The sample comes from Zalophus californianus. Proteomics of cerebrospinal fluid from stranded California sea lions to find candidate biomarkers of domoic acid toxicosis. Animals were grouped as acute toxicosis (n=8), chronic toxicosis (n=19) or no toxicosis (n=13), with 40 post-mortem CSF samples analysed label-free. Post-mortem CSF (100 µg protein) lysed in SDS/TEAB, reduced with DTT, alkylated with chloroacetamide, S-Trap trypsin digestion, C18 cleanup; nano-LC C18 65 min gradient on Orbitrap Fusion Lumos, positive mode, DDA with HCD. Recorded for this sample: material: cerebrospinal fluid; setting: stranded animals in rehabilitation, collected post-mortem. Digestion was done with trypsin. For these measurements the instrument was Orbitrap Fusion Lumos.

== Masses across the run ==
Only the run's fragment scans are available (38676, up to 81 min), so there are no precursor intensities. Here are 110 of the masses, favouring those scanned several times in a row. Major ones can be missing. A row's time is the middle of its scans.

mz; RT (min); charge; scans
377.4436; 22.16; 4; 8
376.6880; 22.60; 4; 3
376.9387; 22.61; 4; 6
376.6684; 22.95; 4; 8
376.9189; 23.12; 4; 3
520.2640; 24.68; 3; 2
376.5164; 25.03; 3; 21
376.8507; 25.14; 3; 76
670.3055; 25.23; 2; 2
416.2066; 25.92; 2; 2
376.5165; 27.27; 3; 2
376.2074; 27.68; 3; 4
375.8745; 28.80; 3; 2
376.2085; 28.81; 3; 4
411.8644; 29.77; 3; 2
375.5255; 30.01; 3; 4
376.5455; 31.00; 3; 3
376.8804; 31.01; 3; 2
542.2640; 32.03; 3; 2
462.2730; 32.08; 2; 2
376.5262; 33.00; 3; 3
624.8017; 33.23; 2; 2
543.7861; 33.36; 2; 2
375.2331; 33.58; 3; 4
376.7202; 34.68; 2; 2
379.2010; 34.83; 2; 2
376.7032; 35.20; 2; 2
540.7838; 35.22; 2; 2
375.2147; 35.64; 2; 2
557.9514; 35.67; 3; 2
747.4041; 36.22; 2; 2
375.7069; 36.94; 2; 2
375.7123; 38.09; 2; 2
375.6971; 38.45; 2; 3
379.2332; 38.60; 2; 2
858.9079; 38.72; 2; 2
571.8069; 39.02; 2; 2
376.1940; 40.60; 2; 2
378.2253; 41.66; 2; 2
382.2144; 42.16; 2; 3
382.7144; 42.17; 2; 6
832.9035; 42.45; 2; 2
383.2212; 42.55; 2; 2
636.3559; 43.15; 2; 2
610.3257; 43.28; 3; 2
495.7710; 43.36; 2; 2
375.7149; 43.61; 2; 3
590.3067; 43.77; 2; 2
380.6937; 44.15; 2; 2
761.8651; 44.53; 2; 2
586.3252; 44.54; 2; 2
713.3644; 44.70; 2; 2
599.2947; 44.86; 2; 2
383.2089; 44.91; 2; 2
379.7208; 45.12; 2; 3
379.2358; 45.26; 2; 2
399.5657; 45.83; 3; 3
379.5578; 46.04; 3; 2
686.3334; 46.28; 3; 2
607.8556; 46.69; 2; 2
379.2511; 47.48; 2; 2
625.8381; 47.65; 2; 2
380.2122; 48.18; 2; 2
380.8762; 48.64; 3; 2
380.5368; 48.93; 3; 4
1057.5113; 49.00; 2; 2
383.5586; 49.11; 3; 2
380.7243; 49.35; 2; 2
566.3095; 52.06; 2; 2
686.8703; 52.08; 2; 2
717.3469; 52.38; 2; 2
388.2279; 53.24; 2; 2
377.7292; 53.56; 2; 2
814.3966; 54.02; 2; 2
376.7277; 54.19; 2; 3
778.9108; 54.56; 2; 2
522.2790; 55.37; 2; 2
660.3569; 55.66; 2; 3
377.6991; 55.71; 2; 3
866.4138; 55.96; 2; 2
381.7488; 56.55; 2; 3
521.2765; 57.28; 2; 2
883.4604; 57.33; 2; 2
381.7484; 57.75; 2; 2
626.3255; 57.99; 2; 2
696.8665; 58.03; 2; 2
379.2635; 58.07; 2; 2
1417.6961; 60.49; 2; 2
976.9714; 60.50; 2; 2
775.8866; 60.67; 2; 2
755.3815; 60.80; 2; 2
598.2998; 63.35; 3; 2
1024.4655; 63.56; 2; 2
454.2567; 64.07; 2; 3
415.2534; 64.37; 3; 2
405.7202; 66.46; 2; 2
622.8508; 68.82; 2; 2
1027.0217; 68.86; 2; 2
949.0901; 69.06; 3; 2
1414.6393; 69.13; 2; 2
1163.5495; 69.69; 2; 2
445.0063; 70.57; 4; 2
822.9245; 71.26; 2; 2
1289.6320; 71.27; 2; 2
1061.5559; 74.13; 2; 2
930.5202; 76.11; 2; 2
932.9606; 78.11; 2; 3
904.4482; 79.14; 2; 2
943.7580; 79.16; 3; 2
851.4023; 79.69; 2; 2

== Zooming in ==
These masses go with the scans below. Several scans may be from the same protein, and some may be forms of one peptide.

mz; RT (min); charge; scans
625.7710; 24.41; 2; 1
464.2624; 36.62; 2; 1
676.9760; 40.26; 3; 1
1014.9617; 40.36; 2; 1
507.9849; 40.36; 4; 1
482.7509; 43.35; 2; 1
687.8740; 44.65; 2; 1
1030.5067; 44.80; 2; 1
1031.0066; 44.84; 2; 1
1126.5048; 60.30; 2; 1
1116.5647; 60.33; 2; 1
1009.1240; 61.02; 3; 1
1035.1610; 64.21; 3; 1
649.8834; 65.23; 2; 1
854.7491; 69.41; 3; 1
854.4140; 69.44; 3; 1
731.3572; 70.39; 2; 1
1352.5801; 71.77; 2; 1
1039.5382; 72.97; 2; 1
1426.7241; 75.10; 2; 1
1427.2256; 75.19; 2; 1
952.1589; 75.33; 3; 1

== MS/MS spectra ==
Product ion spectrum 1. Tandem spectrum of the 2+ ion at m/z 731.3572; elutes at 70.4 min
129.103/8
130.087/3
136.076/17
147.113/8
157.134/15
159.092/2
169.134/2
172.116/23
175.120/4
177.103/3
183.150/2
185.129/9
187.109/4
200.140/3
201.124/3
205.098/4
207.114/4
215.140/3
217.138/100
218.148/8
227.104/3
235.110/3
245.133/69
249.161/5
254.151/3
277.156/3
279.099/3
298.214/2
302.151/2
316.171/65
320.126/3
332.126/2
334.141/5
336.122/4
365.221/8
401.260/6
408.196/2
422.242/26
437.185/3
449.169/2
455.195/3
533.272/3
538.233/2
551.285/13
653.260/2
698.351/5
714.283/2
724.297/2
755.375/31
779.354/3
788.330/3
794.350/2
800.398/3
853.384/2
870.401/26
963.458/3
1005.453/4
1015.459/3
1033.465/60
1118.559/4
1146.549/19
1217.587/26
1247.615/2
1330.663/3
Annotation: y1-H2O (129.10), y1-NH3 (130.09), immonium Y (136.08), y1 (147.11), internal-LA-CO (157.13), internal-GF-CO (177.10), internal-LA (185.13), y2-H2O (200.14), y2-NH3 (201.12), internal-GF (205.10), a2 (217.14), y2 (218.15), b2 (245.13), internal-IY-CO (249.16), internal-IY (277.16), internal-YD (279.10), internal-LAI (298.21), b3 (316.17), internal-DGF (320.13), internal-GFE (334.14), internal-YDG (336.12), y3 (365.22), y4 (422.24), internal-DGFE (449.17), y5-H2O (533.27), y5 (551.29), y6 (698.35), y7 (755.38), y8 (870.40), y9-H2O (1015.46), y9 (1033.47), y10 (1146.55), y11 (1217.59), y12 (1330.66)
Candidates:
  MLAIYDGFEGFAK	confident, 99%
From: ATP-dependent 6-phosphofructokinase (LOC113922984, A0A6P9EW72)
Likely also present: HPYFYAPELLYYAQQYK (3+, m/z 732.03): b6 (779.35), y6 (800.40), y7 (963.46), b8 (1005.45)

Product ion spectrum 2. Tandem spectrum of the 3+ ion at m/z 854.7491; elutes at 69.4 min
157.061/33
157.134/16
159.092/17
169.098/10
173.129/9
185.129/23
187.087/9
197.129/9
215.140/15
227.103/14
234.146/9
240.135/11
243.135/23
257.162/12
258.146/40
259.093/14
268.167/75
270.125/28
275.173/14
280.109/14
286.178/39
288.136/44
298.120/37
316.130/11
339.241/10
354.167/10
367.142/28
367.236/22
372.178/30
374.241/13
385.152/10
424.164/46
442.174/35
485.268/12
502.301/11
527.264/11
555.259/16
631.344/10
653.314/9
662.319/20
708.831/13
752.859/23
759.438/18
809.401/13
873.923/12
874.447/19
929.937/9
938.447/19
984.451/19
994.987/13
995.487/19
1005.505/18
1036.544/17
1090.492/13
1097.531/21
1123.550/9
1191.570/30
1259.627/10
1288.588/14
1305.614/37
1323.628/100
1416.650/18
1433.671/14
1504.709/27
Annotation: internal-LA-CO (157.13), immonium W (159.09), internal-LA (185.13), internal-LE-CO (215.14), internal-LE (243.14), y2-H2O (257.16), y2-NH3 (258.15), internal-EE (259.09), y2 (275.17), a2 (288.14), b2-H2O (298.12), b2 (316.13), internal-LEE-H2O (354.17), internal-LEE (372.18), y3 (374.24), b3-H2O (385.15), b4-H2O (442.17), y4 (502.30), b5-H2O (555.26), y5 (631.34), y11(2+) (653.31), y12-NH3(2+) (708.83), y13(2+) (752.86), y6 (759.44), y14(2+) (809.40), y15(2+) (873.92), y16-NH3(2+) (929.94), y16(2+) (938.45), y17(2+) (994.99), y17(2+) isotope (995.49), y8 (1005.51), y20(2+) (1123.55), y10 (1191.57), y11-NH3 (1288.59), y11 (1305.61), y12-NH3 (1416.65), y12 (1433.67), y13 (1504.71)
Candidates:
  EWSGLLEELAQNGEMDKEQVQK via the M+1 peak	confident, 99%
From: ATP-dependent 6-phosphofructokinase (LOC113922984, A0A6P9EW72)

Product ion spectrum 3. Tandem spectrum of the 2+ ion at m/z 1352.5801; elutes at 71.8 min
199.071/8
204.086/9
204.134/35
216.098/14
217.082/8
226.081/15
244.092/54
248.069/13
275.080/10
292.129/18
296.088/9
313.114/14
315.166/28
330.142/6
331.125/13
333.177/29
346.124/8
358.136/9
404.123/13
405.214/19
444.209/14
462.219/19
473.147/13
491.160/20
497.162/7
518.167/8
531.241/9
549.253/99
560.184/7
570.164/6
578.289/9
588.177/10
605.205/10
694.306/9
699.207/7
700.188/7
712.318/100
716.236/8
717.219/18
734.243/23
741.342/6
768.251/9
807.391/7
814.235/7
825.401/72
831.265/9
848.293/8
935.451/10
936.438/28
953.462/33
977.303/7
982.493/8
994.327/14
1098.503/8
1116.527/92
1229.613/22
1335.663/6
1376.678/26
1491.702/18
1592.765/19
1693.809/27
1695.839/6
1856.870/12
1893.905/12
Annotation: internal-ES-H2O (199.07), y2 (204.13), a2 (216.10), internal-ES (217.08), b2-H2O (226.08), b2 (244.09), internal-SC[Carbamidomethyl] (248.07), internal-C[Carbamidomethyl]N (275.08), internal-YQ (292.13), b3-H2O (313.11), y3-H2O (315.17), b3 (331.13), y3 (333.18), internal-SEE (346.12), internal-NEN (358.14), internal-C[Carbamidomethyl]NE (404.12), internal-IYQ (405.21), y4-H2O (444.21), y4 (462.22), b4-H2O (473.15), b4 (491.16), internal-C[Carbamidomethyl]NEN (518.17), y5-H2O (531.24), y5 (549.25), b5-NH3 (588.18), b5 (605.21), y6-H2O (694.31), y6 (712.32), b6-H2O (716.24), b6-NH3 (717.22), b6 (734.24), y7-H2O (807.39), y7 (825.40), b7-NH3 (831.27), b7 (848.29), y8-H2O (935.45), y8-NH3 (936.44), y8 (953.46), b8-NH3 (994.33), y9-H2O (1098.50), y9 (1116.53), y10 (1229.61), y11 (1376.68), y12 (1491.70), y13 (1592.77), y14 (1693.81), y15 (1856.87)
Candidates:
  NESC[Carbamidomethyl]NENYTTDFIYQLYSEEGK	confident, 99%
From: ATP-dependent 6-phosphofructokinase (LOC113922984, A0A6P9EW72)

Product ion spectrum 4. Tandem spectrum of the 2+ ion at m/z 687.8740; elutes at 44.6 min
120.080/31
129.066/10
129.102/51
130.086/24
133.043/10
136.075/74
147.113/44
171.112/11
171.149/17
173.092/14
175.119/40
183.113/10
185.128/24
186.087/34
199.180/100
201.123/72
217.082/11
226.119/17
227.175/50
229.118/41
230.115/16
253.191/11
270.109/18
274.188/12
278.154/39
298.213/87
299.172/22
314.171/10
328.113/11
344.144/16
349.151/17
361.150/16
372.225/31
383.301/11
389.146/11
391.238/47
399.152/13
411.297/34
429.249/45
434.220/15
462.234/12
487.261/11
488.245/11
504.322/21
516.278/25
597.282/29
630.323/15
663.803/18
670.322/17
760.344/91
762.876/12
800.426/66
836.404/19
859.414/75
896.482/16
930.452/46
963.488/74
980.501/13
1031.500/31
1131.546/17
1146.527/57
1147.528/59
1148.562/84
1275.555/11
Annotation: y1-H2O (129.10), y1-NH3 (130.09), immonium Y (136.08), y1 (147.11), a2 (199.18), b2 (227.18), internal-LGQ (299.17), internal-GQY (349.15), y3 (372.23), y4 (429.25), internal-LGQY (462.23), y5 (516.28), y6 (630.32), y7-NH3 (670.32), y8 (800.43), y9 (963.49), y11-NH3 (1131.55), y11 (1148.56)
Candidates:
  ILGQYLGNSGPQK	confident, 99%
From: Seizure 6-like protein (SEZ6L, A0A6J2BMQ1)

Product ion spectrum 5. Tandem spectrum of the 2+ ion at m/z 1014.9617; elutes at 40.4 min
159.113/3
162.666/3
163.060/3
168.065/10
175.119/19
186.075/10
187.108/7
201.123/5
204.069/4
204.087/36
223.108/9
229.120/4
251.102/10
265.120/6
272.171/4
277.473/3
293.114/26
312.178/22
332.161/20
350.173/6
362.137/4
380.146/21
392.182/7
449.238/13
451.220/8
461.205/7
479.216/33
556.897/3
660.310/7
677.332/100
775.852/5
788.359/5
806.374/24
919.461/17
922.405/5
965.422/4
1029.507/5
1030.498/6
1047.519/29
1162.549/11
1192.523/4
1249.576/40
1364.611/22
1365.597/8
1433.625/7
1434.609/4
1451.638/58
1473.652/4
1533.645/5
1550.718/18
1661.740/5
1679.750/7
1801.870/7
Annotation: a2 (159.11), y1 (175.12), b2 (187.11), internal-EV-CO (201.12), internal-SY-CO (223.11), internal-EV (229.12), internal-SY (251.10), internal-YE-CO (265.12), internal-YE (293.11), y2 (312.18), b3-H2O (332.16), b3 (350.17), internal-SYE-H2O (362.14), internal-SYE (380.15), internal-YEV (392.18), y3 (449.24), a4 (451.22), b4-H2O (461.21), b4 (479.22), y5-NH3 (660.31), y5 (677.33), y13(2+) (775.85), y6-H2O (788.36), y6 (806.37), y7 (919.46), y16(2+) (965.42), y8-H2O (1029.51), y8-NH3 (1030.50), y8 (1047.52), y9 (1162.55), y10 (1249.58), y11 (1364.61), y12-H2O (1433.63), y12-NH3 (1434.61), y12 (1451.64), y13 (1550.72), y14-H2O (1661.74), y14 (1679.75)
Candidates:
  VSYEVSDSDQLEPMHHR	confident, 99%
From: ATP-dependent 6-phosphofructokinase (LOC113922984, A0A6P9EW72)

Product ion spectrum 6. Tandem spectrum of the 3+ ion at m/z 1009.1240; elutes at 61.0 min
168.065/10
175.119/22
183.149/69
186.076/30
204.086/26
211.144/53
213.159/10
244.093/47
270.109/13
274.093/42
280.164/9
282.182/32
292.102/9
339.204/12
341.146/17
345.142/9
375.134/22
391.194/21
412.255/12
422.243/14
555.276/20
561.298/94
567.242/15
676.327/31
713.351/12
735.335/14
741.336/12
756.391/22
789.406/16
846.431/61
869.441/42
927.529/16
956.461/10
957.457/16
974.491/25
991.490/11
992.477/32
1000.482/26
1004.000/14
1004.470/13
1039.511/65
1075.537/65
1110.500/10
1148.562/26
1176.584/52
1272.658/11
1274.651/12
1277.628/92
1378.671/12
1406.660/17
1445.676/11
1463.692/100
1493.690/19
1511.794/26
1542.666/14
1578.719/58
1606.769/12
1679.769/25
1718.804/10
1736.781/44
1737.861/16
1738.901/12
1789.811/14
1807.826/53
Annotation: none made
Candidates: no peptide assigned

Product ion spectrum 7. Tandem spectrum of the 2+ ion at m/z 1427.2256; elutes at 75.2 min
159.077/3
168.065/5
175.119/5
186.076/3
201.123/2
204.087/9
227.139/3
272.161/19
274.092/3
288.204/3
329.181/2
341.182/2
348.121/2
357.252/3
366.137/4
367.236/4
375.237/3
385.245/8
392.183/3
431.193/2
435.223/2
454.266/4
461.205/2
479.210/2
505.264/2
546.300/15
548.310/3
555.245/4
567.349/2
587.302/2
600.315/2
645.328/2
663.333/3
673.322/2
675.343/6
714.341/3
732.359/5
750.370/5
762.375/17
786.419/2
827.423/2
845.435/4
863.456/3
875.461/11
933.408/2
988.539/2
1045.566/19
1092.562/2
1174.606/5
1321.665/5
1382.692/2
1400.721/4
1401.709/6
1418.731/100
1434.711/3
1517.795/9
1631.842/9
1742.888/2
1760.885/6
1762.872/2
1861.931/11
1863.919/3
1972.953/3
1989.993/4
Annotation: b2 (159.08), y1 (175.12), internal-SL (201.12), b3 (272.16), y2 (288.20), internal-SLQ (329.18), a4 (357.25), b4-H2O (367.24), y3 (375.24), b4 (385.25), internal-LYD (392.18), internal-PFEG (431.19), internal-LLYD (505.26), y5 (546.30), b5 (548.31), b6-H2O (645.33), b6 (663.33), y6 (675.34), b7-H2O (732.36), b7 (750.37), y7 (762.38), b8-H2O (845.44), b8 (863.46), y8 (875.46), y9 (988.54), y10 (1045.57), b10 (1092.56), y11 (1174.61), y12 (1321.67), y13-H2O (1400.72), y13-NH3 (1401.71), y13 (1418.73), b13 (1434.71), y14 (1517.80), y15 (1631.84), y16-H2O (1742.89), y16 (1760.89), y17 (1861.93), y18-NH3 (1972.95), y18 (1989.99)
Candidates:
  SALLYDSLQTENVPFEGLLSEGNSIR via the M+1 peak	confident, 99%
From: Seizure 6-like protein (SEZ6L, A0A6J2BMQ1)

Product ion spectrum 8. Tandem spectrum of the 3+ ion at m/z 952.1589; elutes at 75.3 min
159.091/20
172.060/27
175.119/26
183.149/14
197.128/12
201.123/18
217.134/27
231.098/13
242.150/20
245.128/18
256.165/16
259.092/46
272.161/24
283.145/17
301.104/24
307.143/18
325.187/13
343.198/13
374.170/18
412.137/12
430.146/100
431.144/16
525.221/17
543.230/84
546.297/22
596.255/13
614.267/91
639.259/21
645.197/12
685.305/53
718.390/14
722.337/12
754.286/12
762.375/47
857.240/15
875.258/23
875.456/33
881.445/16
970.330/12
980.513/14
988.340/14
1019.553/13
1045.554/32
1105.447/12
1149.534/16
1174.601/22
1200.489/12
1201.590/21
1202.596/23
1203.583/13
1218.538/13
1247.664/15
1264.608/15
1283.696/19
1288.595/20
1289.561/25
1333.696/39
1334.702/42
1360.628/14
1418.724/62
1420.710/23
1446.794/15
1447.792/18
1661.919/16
Annotation: y1 (175.12), b3 (272.16), y5 (546.30), y7 (762.38), y8 (875.46), y10 (1045.55), y11 (1174.60), b11-H2O (1203.58), y13 (1418.72)
Candidates:
  SALLYDSLQTENVPFEGLLSEGNSIR via the M+2 peak	fairly confident, 85%
From: Seizure 6-like protein (SEZ6L, A0A6J2BMQ1)

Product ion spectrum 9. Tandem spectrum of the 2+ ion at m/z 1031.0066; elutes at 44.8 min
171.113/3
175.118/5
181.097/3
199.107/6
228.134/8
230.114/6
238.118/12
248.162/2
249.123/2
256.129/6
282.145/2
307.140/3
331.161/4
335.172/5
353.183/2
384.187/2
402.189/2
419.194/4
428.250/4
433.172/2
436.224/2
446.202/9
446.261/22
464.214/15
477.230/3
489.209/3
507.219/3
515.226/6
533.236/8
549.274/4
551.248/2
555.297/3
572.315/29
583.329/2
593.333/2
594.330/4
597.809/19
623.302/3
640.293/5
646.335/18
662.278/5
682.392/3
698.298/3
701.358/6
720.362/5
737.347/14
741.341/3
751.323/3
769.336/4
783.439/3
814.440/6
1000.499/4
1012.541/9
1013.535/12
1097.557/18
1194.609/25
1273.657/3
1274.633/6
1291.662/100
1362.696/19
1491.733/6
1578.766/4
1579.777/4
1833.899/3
Annotation: y1 (175.12), a2 (199.11), a3 (256.13), internal-PGPT (353.18), b5-H2O (464.21), b6-H2O (551.25), y6 (572.32), y12(2+) (597.81), internal-PPGEIE (623.30), y13(2+) (646.34), b7 (698.30), y7 (701.36), a8 (741.34), b8-H2O (751.32), b8 (769.34), y8 (814.44), y10 (1000.50), y11 (1097.56), y12 (1194.61), y13-H2O (1273.66), y13-NH3 (1274.63), y13 (1291.66), y14 (1362.70), y15 (1491.73), y16 (1578.77), y16 isotope (1579.78), y19 (1833.90)
Candidates:
  EPGPTSEAPPPGEIEPGSGVR via the M+1 peak	confident, 99%
From: Migration and invasion enhancer 1 (MIEN1, A0A6J2FQF6)

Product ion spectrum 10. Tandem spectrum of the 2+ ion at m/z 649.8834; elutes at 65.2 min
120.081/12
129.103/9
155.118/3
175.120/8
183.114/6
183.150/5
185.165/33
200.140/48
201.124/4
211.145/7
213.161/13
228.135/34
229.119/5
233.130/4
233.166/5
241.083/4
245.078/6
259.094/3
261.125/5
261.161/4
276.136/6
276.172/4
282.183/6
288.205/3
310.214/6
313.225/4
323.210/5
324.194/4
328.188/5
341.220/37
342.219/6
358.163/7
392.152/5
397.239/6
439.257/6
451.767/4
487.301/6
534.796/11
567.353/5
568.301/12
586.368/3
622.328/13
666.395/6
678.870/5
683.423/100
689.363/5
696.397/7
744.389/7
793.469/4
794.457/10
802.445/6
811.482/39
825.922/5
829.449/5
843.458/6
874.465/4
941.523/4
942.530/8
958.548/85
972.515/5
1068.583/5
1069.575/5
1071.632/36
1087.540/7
Annotation: immonium F (120.08), y1 (175.12), a2 (200.14), b2 (228.14), internal-LF-CO (233.17), internal-LF (261.16), internal-FQ (276.14), y2 (288.21), a3 (313.23), b3-H2O (323.21), b3-NH3 (324.19), b3 (341.22), y4 (487.30), y5 (586.37), y6-NH3 (666.40), y6 (683.42), b7-H2O (794.46), y7 (811.48), y8-NH3 (941.52), y8 (958.55), y9 (1071.63)
Candidates:
  NLLFQPVAQLR	confident, 99%
From: ATP-dependent 6-phosphofructokinase (LOC113922984, A0A6P9EW72)

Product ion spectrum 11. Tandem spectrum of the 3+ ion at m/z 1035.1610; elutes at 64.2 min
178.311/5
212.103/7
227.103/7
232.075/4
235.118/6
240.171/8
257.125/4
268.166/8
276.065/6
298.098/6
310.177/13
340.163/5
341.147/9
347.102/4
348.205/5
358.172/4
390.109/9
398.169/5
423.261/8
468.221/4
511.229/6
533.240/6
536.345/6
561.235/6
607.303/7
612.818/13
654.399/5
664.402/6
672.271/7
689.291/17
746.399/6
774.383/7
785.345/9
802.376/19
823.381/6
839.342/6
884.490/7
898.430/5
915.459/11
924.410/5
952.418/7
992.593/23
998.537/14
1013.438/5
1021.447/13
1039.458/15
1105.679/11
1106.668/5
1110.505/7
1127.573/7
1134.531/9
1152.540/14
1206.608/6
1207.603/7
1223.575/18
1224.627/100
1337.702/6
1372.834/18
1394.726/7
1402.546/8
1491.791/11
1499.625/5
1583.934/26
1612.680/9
Annotation: internal-NP (212.10), internal-PE (227.10), internal-AC[Carbamidomethyl] (232.08), internal-PH (235.12), internal-PGL (268.17), internal-C[Carbamidomethyl]D (276.07), internal-HC[Carbamidomethyl] (298.10), y2 (310.18), internal-PEN (341.15), internal-AC[Carbamidomethyl]D (347.10), b3 (348.21), internal-C[Carbamidomethyl]DN (390.11), internal-PENG (398.17), y3 (423.26), b9-H2O(2+) (511.23), y4 (536.35), internal-PENGY (561.24), b5 (607.30), y10(2+) (612.82), y5 (664.40), internal-PENGYQ (689.29), y13(2+) (746.40), b7 (823.38), y7 (884.49), b8 (952.42), y8 (998.54), b9-H2O (1021.45), b9 (1039.46), b20(2+) (1110.51), y9 (1127.57), b10-H2O (1134.53), b10 (1152.54), y10-H2O (1206.61), y10-NH3 (1207.60), b11 (1223.58), y10 (1224.63), y11 (1337.70), y12 (1394.73), y13 (1491.79), b14 (1612.68)
Candidates:
  LPHC[Carbamidomethyl]VSEESLAC[Carbamidomethyl]DNPGLPENGYQILYK	confident, 99%
From: Seizure 6-like protein (SEZ6L, A0A6J2BMQ1)

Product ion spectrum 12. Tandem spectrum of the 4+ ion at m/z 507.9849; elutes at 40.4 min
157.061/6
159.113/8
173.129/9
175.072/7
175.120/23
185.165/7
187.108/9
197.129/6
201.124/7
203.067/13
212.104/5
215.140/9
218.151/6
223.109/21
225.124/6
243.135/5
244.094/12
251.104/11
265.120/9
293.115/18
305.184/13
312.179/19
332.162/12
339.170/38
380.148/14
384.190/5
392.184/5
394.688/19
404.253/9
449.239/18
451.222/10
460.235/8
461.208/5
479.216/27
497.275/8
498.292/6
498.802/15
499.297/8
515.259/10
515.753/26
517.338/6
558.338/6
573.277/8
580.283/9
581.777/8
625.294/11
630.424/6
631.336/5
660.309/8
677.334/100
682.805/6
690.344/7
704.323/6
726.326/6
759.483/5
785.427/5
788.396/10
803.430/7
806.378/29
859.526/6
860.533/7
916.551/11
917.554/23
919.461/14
The same neutral mass as scan 5, at another charge and at about the same time. Shared peaks include scan 5's b2, b4, y1, y2, y3, y5, y6 and y7.
Annotation: a2 (159.11), internal-SD-CO (175.07), y1 (175.12), b2 (187.11), internal-SD (203.07), internal-LE-CO (215.14), internal-SY-CO (223.11), y3(2+) (225.12), internal-LE (243.14), internal-DQ (244.09), internal-SY (251.10), internal-YE-CO (265.12), internal-YE (293.12), y2 (312.18), b3-H2O (332.16), y5(2+) (339.17), internal-SYE (380.15), internal-YEV (392.18), y6-H2O(2+) (394.69), y3 (449.24), a4 (451.22), y7(2+) (460.24), b4-H2O (461.21), b4 (479.22), y8-H2O(2+) (515.26), y8-NH3(2+) (515.75), y4 (580.28), y9(2+) (581.78), y10(2+) (625.29), y5-NH3 (660.31), y5 (677.33), y11(2+) (682.81), y12(2+) (726.33), y6 (806.38), y7 (919.46)
Candidates:
  VSYEVSDSDQLEPMHHR	confident, 99%
From: ATP-dependent 6-phosphofructokinase (LOC113922984, A0A6P9EW72)

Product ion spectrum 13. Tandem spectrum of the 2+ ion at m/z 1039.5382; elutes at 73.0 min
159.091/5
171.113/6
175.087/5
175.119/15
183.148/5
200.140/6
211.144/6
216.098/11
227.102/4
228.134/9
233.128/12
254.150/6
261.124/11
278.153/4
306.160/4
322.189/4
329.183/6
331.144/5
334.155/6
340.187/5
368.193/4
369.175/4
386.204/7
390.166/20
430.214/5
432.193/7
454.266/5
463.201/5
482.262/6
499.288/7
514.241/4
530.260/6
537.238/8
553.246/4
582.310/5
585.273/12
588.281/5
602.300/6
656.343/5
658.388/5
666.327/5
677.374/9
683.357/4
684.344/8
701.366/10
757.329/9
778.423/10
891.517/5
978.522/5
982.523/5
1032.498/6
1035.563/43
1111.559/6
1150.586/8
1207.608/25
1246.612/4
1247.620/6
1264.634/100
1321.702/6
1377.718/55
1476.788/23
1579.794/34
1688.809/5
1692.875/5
Annotation: b2 (171.11), y1 (175.12), internal-NL-CO (200.14), internal-TN (216.10), internal-NL (228.13), b3-H2O (254.15), y2 (322.19), internal-ITN (329.18), internal-NLC (331.14), b4-H2O (368.19), b4-NH3 (369.18), b4 (386.20), internal-NLCV (430.21), internal-TNLC (432.19), b5-NH3 (482.26), b5 (499.29), b6-NH3 (585.27), b6 (602.30), y6 (677.37), b7-H2O (683.36), b7-NH3 (684.34), b7 (701.37), y7 (778.42), y8 (891.52), y9 (978.52), y10 (1035.56), y11 (1150.59), y12 (1207.61), y13-H2O (1246.61), y13-NH3 (1247.62), y13 (1264.63), y14 (1377.72), y15 (1476.79), y16 (1579.79), y17 (1692.88)
Candidates:
  GITNLCVIGGDGSLTGANIFR	confident, 99%
From: ATP-dependent 6-phosphofructokinase (LOC113922984, A0A6P9EW72)

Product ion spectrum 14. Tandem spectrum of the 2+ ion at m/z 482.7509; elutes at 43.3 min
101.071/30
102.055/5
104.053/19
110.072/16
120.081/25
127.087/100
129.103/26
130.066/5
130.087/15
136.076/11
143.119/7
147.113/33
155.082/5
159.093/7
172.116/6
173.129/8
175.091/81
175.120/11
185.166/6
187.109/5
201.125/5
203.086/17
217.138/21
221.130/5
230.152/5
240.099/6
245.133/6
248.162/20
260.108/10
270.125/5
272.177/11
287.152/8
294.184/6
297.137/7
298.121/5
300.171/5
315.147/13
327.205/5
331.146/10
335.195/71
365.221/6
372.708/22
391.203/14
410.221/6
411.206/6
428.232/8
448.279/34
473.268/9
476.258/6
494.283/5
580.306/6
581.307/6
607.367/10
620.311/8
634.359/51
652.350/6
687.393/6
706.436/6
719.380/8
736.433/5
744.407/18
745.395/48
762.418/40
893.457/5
Annotation: immonium Q (101.07), immonium M (104.05), y1-H2O (129.10), y1-NH3 (130.09), y1 (147.11), immonium W (159.09), internal-IS-CO (173.13), a2 (175.09), internal-IS (201.13), b2 (203.09), y2-H2O (230.15), y2 (248.16), internal-MQ (260.11), internal-WI-CO (272.18), internal-QW-CO (287.15), internal-WI (300.17), internal-QW (315.15), b3 (331.15), y3 (335.20), y6-H2O(2+) (372.71), internal-QWI (428.23), y4 (448.28), y5 (634.36), y6-H2O (744.41), y6-NH3 (745.40), y6 (762.42), y7 (893.46)
Candidates:
  AMQWISTK	confident, 99%
From: ATP-dependent 6-phosphofructokinase (LOC113922984, A0A6P9EW72)

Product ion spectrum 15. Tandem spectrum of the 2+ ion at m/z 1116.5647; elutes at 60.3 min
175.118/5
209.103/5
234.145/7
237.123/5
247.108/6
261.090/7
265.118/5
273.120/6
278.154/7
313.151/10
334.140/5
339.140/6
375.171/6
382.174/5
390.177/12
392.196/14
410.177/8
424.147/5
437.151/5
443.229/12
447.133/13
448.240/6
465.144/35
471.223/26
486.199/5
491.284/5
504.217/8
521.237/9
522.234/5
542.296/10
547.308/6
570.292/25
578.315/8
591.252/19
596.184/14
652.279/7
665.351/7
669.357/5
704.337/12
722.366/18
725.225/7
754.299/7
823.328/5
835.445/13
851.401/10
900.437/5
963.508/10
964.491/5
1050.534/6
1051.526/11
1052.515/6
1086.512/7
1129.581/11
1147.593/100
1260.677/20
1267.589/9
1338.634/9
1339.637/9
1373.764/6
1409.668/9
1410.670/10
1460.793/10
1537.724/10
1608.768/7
Annotation: y2 (234.15), internal-PSGA (313.15), y5 (491.28), y6 (578.32), y7 (665.35), y8 (722.37), b9-H2O (754.30), y9 (835.45), y11 (963.51), y12 (1050.53), y13-H2O (1129.58), y13 (1147.59), y14 (1260.68), y15 (1373.76), y16 (1460.79)
Candidates:
  EGDTGPSGASLLPSGALGSSSGLSK	fairly confident, 90%
From: Seizure 6-like protein (SEZ6L, A0A6J2BMQ1)
Likely also present: YTSSGQAGAAASESLFISNHAY (2+, m/z 1116.52): b2 (265.12), y3 (390.18), y4 (504.22), y5 (591.25), y6 (704.34), y7 (851.40), y8 (964.49), y9 (1051.53), y11 (1267.59), y12 (1338.63), y13 (1409.67), y15 (1537.72), y16 (1608.77)

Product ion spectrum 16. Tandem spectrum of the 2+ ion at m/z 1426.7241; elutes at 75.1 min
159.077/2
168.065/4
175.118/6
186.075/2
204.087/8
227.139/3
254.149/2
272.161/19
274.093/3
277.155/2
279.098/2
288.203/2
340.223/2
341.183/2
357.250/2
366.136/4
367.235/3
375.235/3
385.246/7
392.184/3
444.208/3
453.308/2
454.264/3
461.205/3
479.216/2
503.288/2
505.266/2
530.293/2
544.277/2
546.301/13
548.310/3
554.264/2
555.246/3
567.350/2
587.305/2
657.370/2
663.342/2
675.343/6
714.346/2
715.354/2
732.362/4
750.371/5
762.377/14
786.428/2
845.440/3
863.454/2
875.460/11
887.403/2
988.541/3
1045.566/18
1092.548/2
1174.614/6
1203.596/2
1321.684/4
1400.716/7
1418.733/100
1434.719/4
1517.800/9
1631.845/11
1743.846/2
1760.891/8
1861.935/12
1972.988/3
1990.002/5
Annotation: b2 (159.08), y1 (175.12), b3-H2O (254.15), b3 (272.16), internal-LY (277.16), internal-YD (279.10), y2 (288.20), a4 (357.25), b4-H2O (367.24), y3 (375.24), b4 (385.25), internal-LYD (392.18), internal-DSLQ (444.21), internal-LYDS (479.22), internal-LLYD (505.27), b5-H2O (530.29), internal-PFEGL (544.28), y5 (546.30), b5 (548.31), b6 (663.34), y6 (675.34), b7-H2O (732.36), b7 (750.37), y7 (762.38), b8-H2O (845.44), b8 (863.45), y8 (875.46), y9 (988.54), y10 (1045.57), y11 (1174.61), b11-H2O (1203.60), y12 (1321.68), y13-H2O (1400.72), y13 (1418.73), b13 (1434.72), y14 (1517.80), y15 (1631.85), y16-NH3 (1743.85), y16 (1760.89), y17 (1861.94), y18 (1990.00)
Candidates:
  SALLYDSLQTENVPFEGLLSEGNSIR	confident, 99%
From: Seizure 6-like protein (SEZ6L, A0A6J2BMQ1)

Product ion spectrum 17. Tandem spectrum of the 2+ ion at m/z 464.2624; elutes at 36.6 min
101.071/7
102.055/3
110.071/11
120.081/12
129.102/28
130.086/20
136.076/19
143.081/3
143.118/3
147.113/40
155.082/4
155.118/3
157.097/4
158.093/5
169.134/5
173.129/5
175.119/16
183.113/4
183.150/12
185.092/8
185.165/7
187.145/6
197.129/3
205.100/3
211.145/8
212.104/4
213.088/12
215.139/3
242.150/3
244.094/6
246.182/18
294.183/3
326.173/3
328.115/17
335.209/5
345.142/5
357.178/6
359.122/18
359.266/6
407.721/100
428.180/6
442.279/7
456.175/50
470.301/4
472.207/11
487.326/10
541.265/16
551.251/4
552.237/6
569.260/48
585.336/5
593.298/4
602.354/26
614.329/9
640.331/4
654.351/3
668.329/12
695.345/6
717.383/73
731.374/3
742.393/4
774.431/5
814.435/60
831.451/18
Annotation: immonium Q (101.07), y1-H2O (129.10), y1-NH3 (130.09), y1 (147.11), a2 (183.15), internal-PD-CO (185.09), b2 (211.15), internal-PD (213.09), internal-QI (242.15), internal-DQ (244.09), y2 (246.18), b3 (326.17), internal-PDD (328.12), internal-DQI (357.18), internal-DDQ (359.12), y3 (359.27), y7(2+) (407.72), internal-PDDQ (456.18), y4-NH3 (470.30), internal-DDQI (472.21), y4 (487.33), a5 (541.27), b5-H2O (551.25), b5-NH3 (552.24), b5 (569.26), y5 (602.35), internal-PDDQIV (668.33), y6 (717.38), y7 (814.44)
Candidates:
  LPDDQIVK	confident, 99%
From: ATP-dependent 6-phosphofructokinase (LOC113922984, A0A6P9EW72)

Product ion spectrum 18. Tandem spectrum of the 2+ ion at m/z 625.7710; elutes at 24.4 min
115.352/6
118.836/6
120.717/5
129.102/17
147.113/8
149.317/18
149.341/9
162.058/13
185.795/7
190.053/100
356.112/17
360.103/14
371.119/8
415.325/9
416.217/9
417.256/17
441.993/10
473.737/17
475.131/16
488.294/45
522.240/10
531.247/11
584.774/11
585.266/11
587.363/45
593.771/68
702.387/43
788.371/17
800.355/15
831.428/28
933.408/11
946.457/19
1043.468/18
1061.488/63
Annotation: y1-H2O (129.10), y1 (147.11), a1 (162.06), b1 (190.05), internal-DDE (360.10), y7(2+) (416.22), y3 (417.26), y8(2+) (473.74), internal-DDED (475.13), y4 (488.29), y9-H2O(2+) (522.24), y9(2+) (531.25), y5 (587.36), parent-CH4SO(2+) (593.77), y6 (702.39), y7 (831.43), y8 (946.46), y9-H2O (1043.47), y9 (1061.49)
Candidates:
  [Acetyl]-M[Oxidation]DDEDVANRK	confident, 99%
From: ATP-dependent 6-phosphofructokinase (LOC113922984, A0A6P9EW72)

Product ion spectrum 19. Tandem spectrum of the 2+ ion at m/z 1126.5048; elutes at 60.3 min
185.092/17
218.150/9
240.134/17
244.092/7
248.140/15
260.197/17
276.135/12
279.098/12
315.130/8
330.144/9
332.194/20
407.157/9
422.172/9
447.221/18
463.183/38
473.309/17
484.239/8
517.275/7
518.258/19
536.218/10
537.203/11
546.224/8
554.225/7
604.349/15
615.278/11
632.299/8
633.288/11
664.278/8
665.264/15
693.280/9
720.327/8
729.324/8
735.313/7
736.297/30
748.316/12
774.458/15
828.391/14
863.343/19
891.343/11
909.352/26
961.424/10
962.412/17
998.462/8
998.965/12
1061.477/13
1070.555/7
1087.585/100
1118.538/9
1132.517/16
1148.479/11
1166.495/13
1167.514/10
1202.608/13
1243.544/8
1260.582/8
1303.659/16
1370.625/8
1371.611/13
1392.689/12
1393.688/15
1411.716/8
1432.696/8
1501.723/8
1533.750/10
Annotation: none made
Candidates: no peptide assigned

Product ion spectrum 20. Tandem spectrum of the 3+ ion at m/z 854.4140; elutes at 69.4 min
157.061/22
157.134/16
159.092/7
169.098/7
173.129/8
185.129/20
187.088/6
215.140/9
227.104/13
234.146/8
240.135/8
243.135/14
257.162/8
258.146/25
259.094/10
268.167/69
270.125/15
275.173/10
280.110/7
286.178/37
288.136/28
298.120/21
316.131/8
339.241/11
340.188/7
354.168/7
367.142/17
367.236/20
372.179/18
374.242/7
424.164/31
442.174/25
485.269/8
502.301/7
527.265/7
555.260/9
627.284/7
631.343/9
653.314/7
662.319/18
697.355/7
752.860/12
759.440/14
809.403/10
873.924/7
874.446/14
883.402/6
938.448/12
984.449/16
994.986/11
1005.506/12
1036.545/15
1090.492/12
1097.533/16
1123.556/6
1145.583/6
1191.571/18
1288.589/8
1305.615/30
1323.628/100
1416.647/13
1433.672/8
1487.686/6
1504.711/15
Annotation: immonium W (159.09), y2-H2O (257.16), y2-NH3 (258.15), y2 (275.17), a2 (288.14), b2-H2O (298.12), b2 (316.13), internal-LEE-H2O (354.17), internal-LEE (372.18), y3 (374.24), b4-H2O (442.17), y4-NH3 (485.27), y4 (502.30), b5-H2O (555.26), y5 (631.34), y11(2+) (653.31), y13(2+) (752.86), y6 (759.44), y14(2+) (809.40), y15(2+) (873.92), y16(2+) (938.45), y17(2+) (994.99), y8 (1005.51), y20(2+) (1123.56), y10 (1191.57), y11-NH3 (1288.59), y11 (1305.62), y12-NH3 (1416.65), y12 (1433.67), y13-NH3 (1487.69), y13 (1504.71)
Candidates:
  EWSGLLEELAQNGEMDKEQVQK	confident, 99%
From: ATP-dependent 6-phosphofructokinase (LOC113922984, A0A6P9EW72)
Likely also present: ALTVPELTQQMFDSK (2+, m/z 854.44): b2 (185.13), y2 (234.15), b3 (286.18), y5 (627.28), y7 (883.40), y8 (984.45), y9 (1097.53), y11 (1323.63)

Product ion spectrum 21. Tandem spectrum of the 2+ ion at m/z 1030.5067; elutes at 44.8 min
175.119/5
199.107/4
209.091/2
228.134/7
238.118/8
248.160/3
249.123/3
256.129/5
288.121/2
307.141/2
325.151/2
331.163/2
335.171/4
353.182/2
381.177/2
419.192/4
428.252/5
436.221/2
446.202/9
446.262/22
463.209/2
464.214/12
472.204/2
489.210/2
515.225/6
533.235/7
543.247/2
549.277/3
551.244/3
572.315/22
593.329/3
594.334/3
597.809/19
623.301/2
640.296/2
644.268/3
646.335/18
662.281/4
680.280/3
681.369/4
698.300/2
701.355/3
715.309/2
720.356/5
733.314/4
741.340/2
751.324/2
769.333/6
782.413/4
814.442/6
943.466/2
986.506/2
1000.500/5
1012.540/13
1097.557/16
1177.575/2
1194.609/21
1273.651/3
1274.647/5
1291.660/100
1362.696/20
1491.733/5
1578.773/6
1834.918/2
Annotation: y1 (175.12), a2 (199.11), b2-H2O (209.09), a3 (256.13), a4 (353.18), b4 (381.18), b5-H2O (464.21), y11(2+) (549.28), b6-H2O (551.24), y6 (572.32), y12(2+) (597.81), internal-PPGEIE (623.30), y13(2+) (646.34), b7-H2O (680.28), b7 (698.30), y7 (701.36), a8 (741.34), b8-H2O (751.32), b8 (769.33), y8 (814.44), y10 (1000.50), y11 (1097.56), y12-NH3 (1177.58), y12 (1194.61), y13-H2O (1273.65), y13-NH3 (1274.65), y13 (1291.66), y14 (1362.70), y15 (1491.73), y16 (1578.77)
Candidates:
  EPGPTSEAPPPGEIEPGSGVR	confident, 99%
From: Migration and invasion enhancer 1 (MIEN1, A0A6J2FQF6)

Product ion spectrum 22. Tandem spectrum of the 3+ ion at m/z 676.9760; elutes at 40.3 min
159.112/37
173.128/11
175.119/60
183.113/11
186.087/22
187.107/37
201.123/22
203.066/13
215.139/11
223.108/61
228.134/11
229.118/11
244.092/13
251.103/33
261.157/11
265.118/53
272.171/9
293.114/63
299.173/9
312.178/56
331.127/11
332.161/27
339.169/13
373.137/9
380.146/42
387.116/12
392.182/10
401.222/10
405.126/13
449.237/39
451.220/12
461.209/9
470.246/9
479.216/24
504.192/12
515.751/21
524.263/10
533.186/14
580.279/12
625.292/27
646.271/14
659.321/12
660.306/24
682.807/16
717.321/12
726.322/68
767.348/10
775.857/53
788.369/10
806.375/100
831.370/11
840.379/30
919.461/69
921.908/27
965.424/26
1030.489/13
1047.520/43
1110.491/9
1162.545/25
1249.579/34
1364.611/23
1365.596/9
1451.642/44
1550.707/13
Same neutral mass as scan 5, in a different charge state and at about the same time. The peaks in common include scan 5's y8, y9, y10, y11, y12, y13, y13(2+) and y16(2+).
Annotation: a2 (159.11), y1 (175.12), b2 (187.11), internal-EV-CO (201.12), internal-SD (203.07), internal-SY-CO (223.11), internal-EV (229.12), internal-DQ (244.09), internal-SY (251.10), internal-YE-CO (265.12), internal-YE (293.11), y2 (312.18), internal-SDQ (331.13), b3-H2O (332.16), y5(2+) (339.17), internal-SYE (380.15), internal-YEV (392.18), internal-SDSD (405.13), y3 (449.24), a4 (451.22), b4-H2O (461.21), b4 (479.22), y8-NH3(2+) (515.75), y8(2+) (524.26), y4 (580.28), y10(2+) (625.29), y5-NH3 (660.31), y11(2+) (682.81), y12-H2O(2+) (717.32), y12(2+) (726.32), y13-NH3(2+) (767.35), y13(2+) (775.86), y6-H2O (788.37), y6 (806.38), y14-H2O(2+) (831.37), y14(2+) (840.38), y7 (919.46), y15(2+) (921.91), y16(2+) (965.42), y8-NH3 (1030.49), y8 (1047.52), y9 (1162.55), y10 (1249.58), y11 (1364.61), y12 (1451.64), y13 (1550.71)
Candidates:
  VSYEVSDSDQLEPMHHR	confident, 99%
From: ATP-dependent 6-phosphofructokinase (LOC113922984, A0A6P9EW72)

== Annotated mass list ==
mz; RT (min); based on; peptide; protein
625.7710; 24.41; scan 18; [Acetyl]-M[Oxidation]DDEDVANRK; ATP-dependent 6-phosphofructokinase (A0A6P9EW72)
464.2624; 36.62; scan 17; LPDDQIVK; ATP-dependent 6-phosphofructokinase (A0A6P9EW72)
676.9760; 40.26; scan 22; VSYEVSDSDQLEPMHHR; ATP-dependent 6-phosphofructokinase (A0A6P9EW72)
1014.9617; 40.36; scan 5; VSYEVSDSDQLEPMHHR; ATP-dependent 6-phosphofructokinase (A0A6P9EW72)
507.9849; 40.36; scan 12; VSYEVSDSDQLEPMHHR; ATP-dependent 6-phosphofructokinase (A0A6P9EW72)
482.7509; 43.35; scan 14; AMQWISTK; ATP-dependent 6-phosphofructokinase (A0A6P9EW72)
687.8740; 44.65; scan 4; ILGQYLGNSGPQK; SEZ6L
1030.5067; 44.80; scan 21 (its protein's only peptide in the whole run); EPGPTSEAPPPGEIEPGSGVR; MIEN1 (rests on one peptide)
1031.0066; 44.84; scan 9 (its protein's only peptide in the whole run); EPGPTSEAPPPGEIEPGSGVR via the M+1 peak; MIEN1 (rests on one peptide)
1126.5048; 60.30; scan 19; not assigned; -
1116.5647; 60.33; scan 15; EGDTGPSGASLLPSGALGSSSGLSK; SEZ6L
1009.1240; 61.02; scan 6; not assigned; -
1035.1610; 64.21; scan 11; LPHC[Carbamidomethyl]VSEESLAC[Carbamidomethyl]DNPGLPENGYQILYK; SEZ6L
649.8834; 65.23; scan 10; NLLFQPVAQLR; ATP-dependent 6-phosphofructokinase (A0A6P9EW72)
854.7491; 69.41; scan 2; EWSGLLEELAQNGEMDKEQVQK via the M+1 peak; ATP-dependent 6-phosphofructokinase (A0A6P9EW72)
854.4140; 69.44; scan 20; EWSGLLEELAQNGEMDKEQVQK; ATP-dependent 6-phosphofructokinase (A0A6P9EW72)
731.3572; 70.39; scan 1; MLAIYDGFEGFAK; ATP-dependent 6-phosphofructokinase (A0A6P9EW72)
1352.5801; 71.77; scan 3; NESC[Carbamidomethyl]NENYTTDFIYQLYSEEGK; ATP-dependent 6-phosphofructokinase (A0A6P9EW72)
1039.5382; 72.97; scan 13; GITNLCVIGGDGSLTGANIFR; ATP-dependent 6-phosphofructokinase (A0A6P9EW72)
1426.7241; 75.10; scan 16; SALLYDSLQTENVPFEGLLSEGNSIR; SEZ6L
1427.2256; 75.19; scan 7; SALLYDSLQTENVPFEGLLSEGNSIR via the M+1 peak; SEZ6L
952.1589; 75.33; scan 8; SALLYDSLQTENVPFEGLLSEGNSIR via the M+2 peak; SEZ6L

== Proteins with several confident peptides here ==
- Scans 1, 2, 3, 5, 10, 12, 13, 14, 17, 18, 20 and 22: 9 peptides of ATP-dependent 6-phosphofructokinase (LOC113922984, A0A6P9EW72). These scans cover residues 1-10, 118-138, 140-161, 401-408, 443-455, 689-710, 744-751, 777-787 and 817-833 of its 841 residues.
- Scans 4, 7, 8, 11, 15 and 16: 4 peptides of Seizure 6-like protein (SEZ6L, A0A6J2BMQ1). These scans cover residues 36-60, 508-533, 685-697 and 854-880 of its 1016 residues.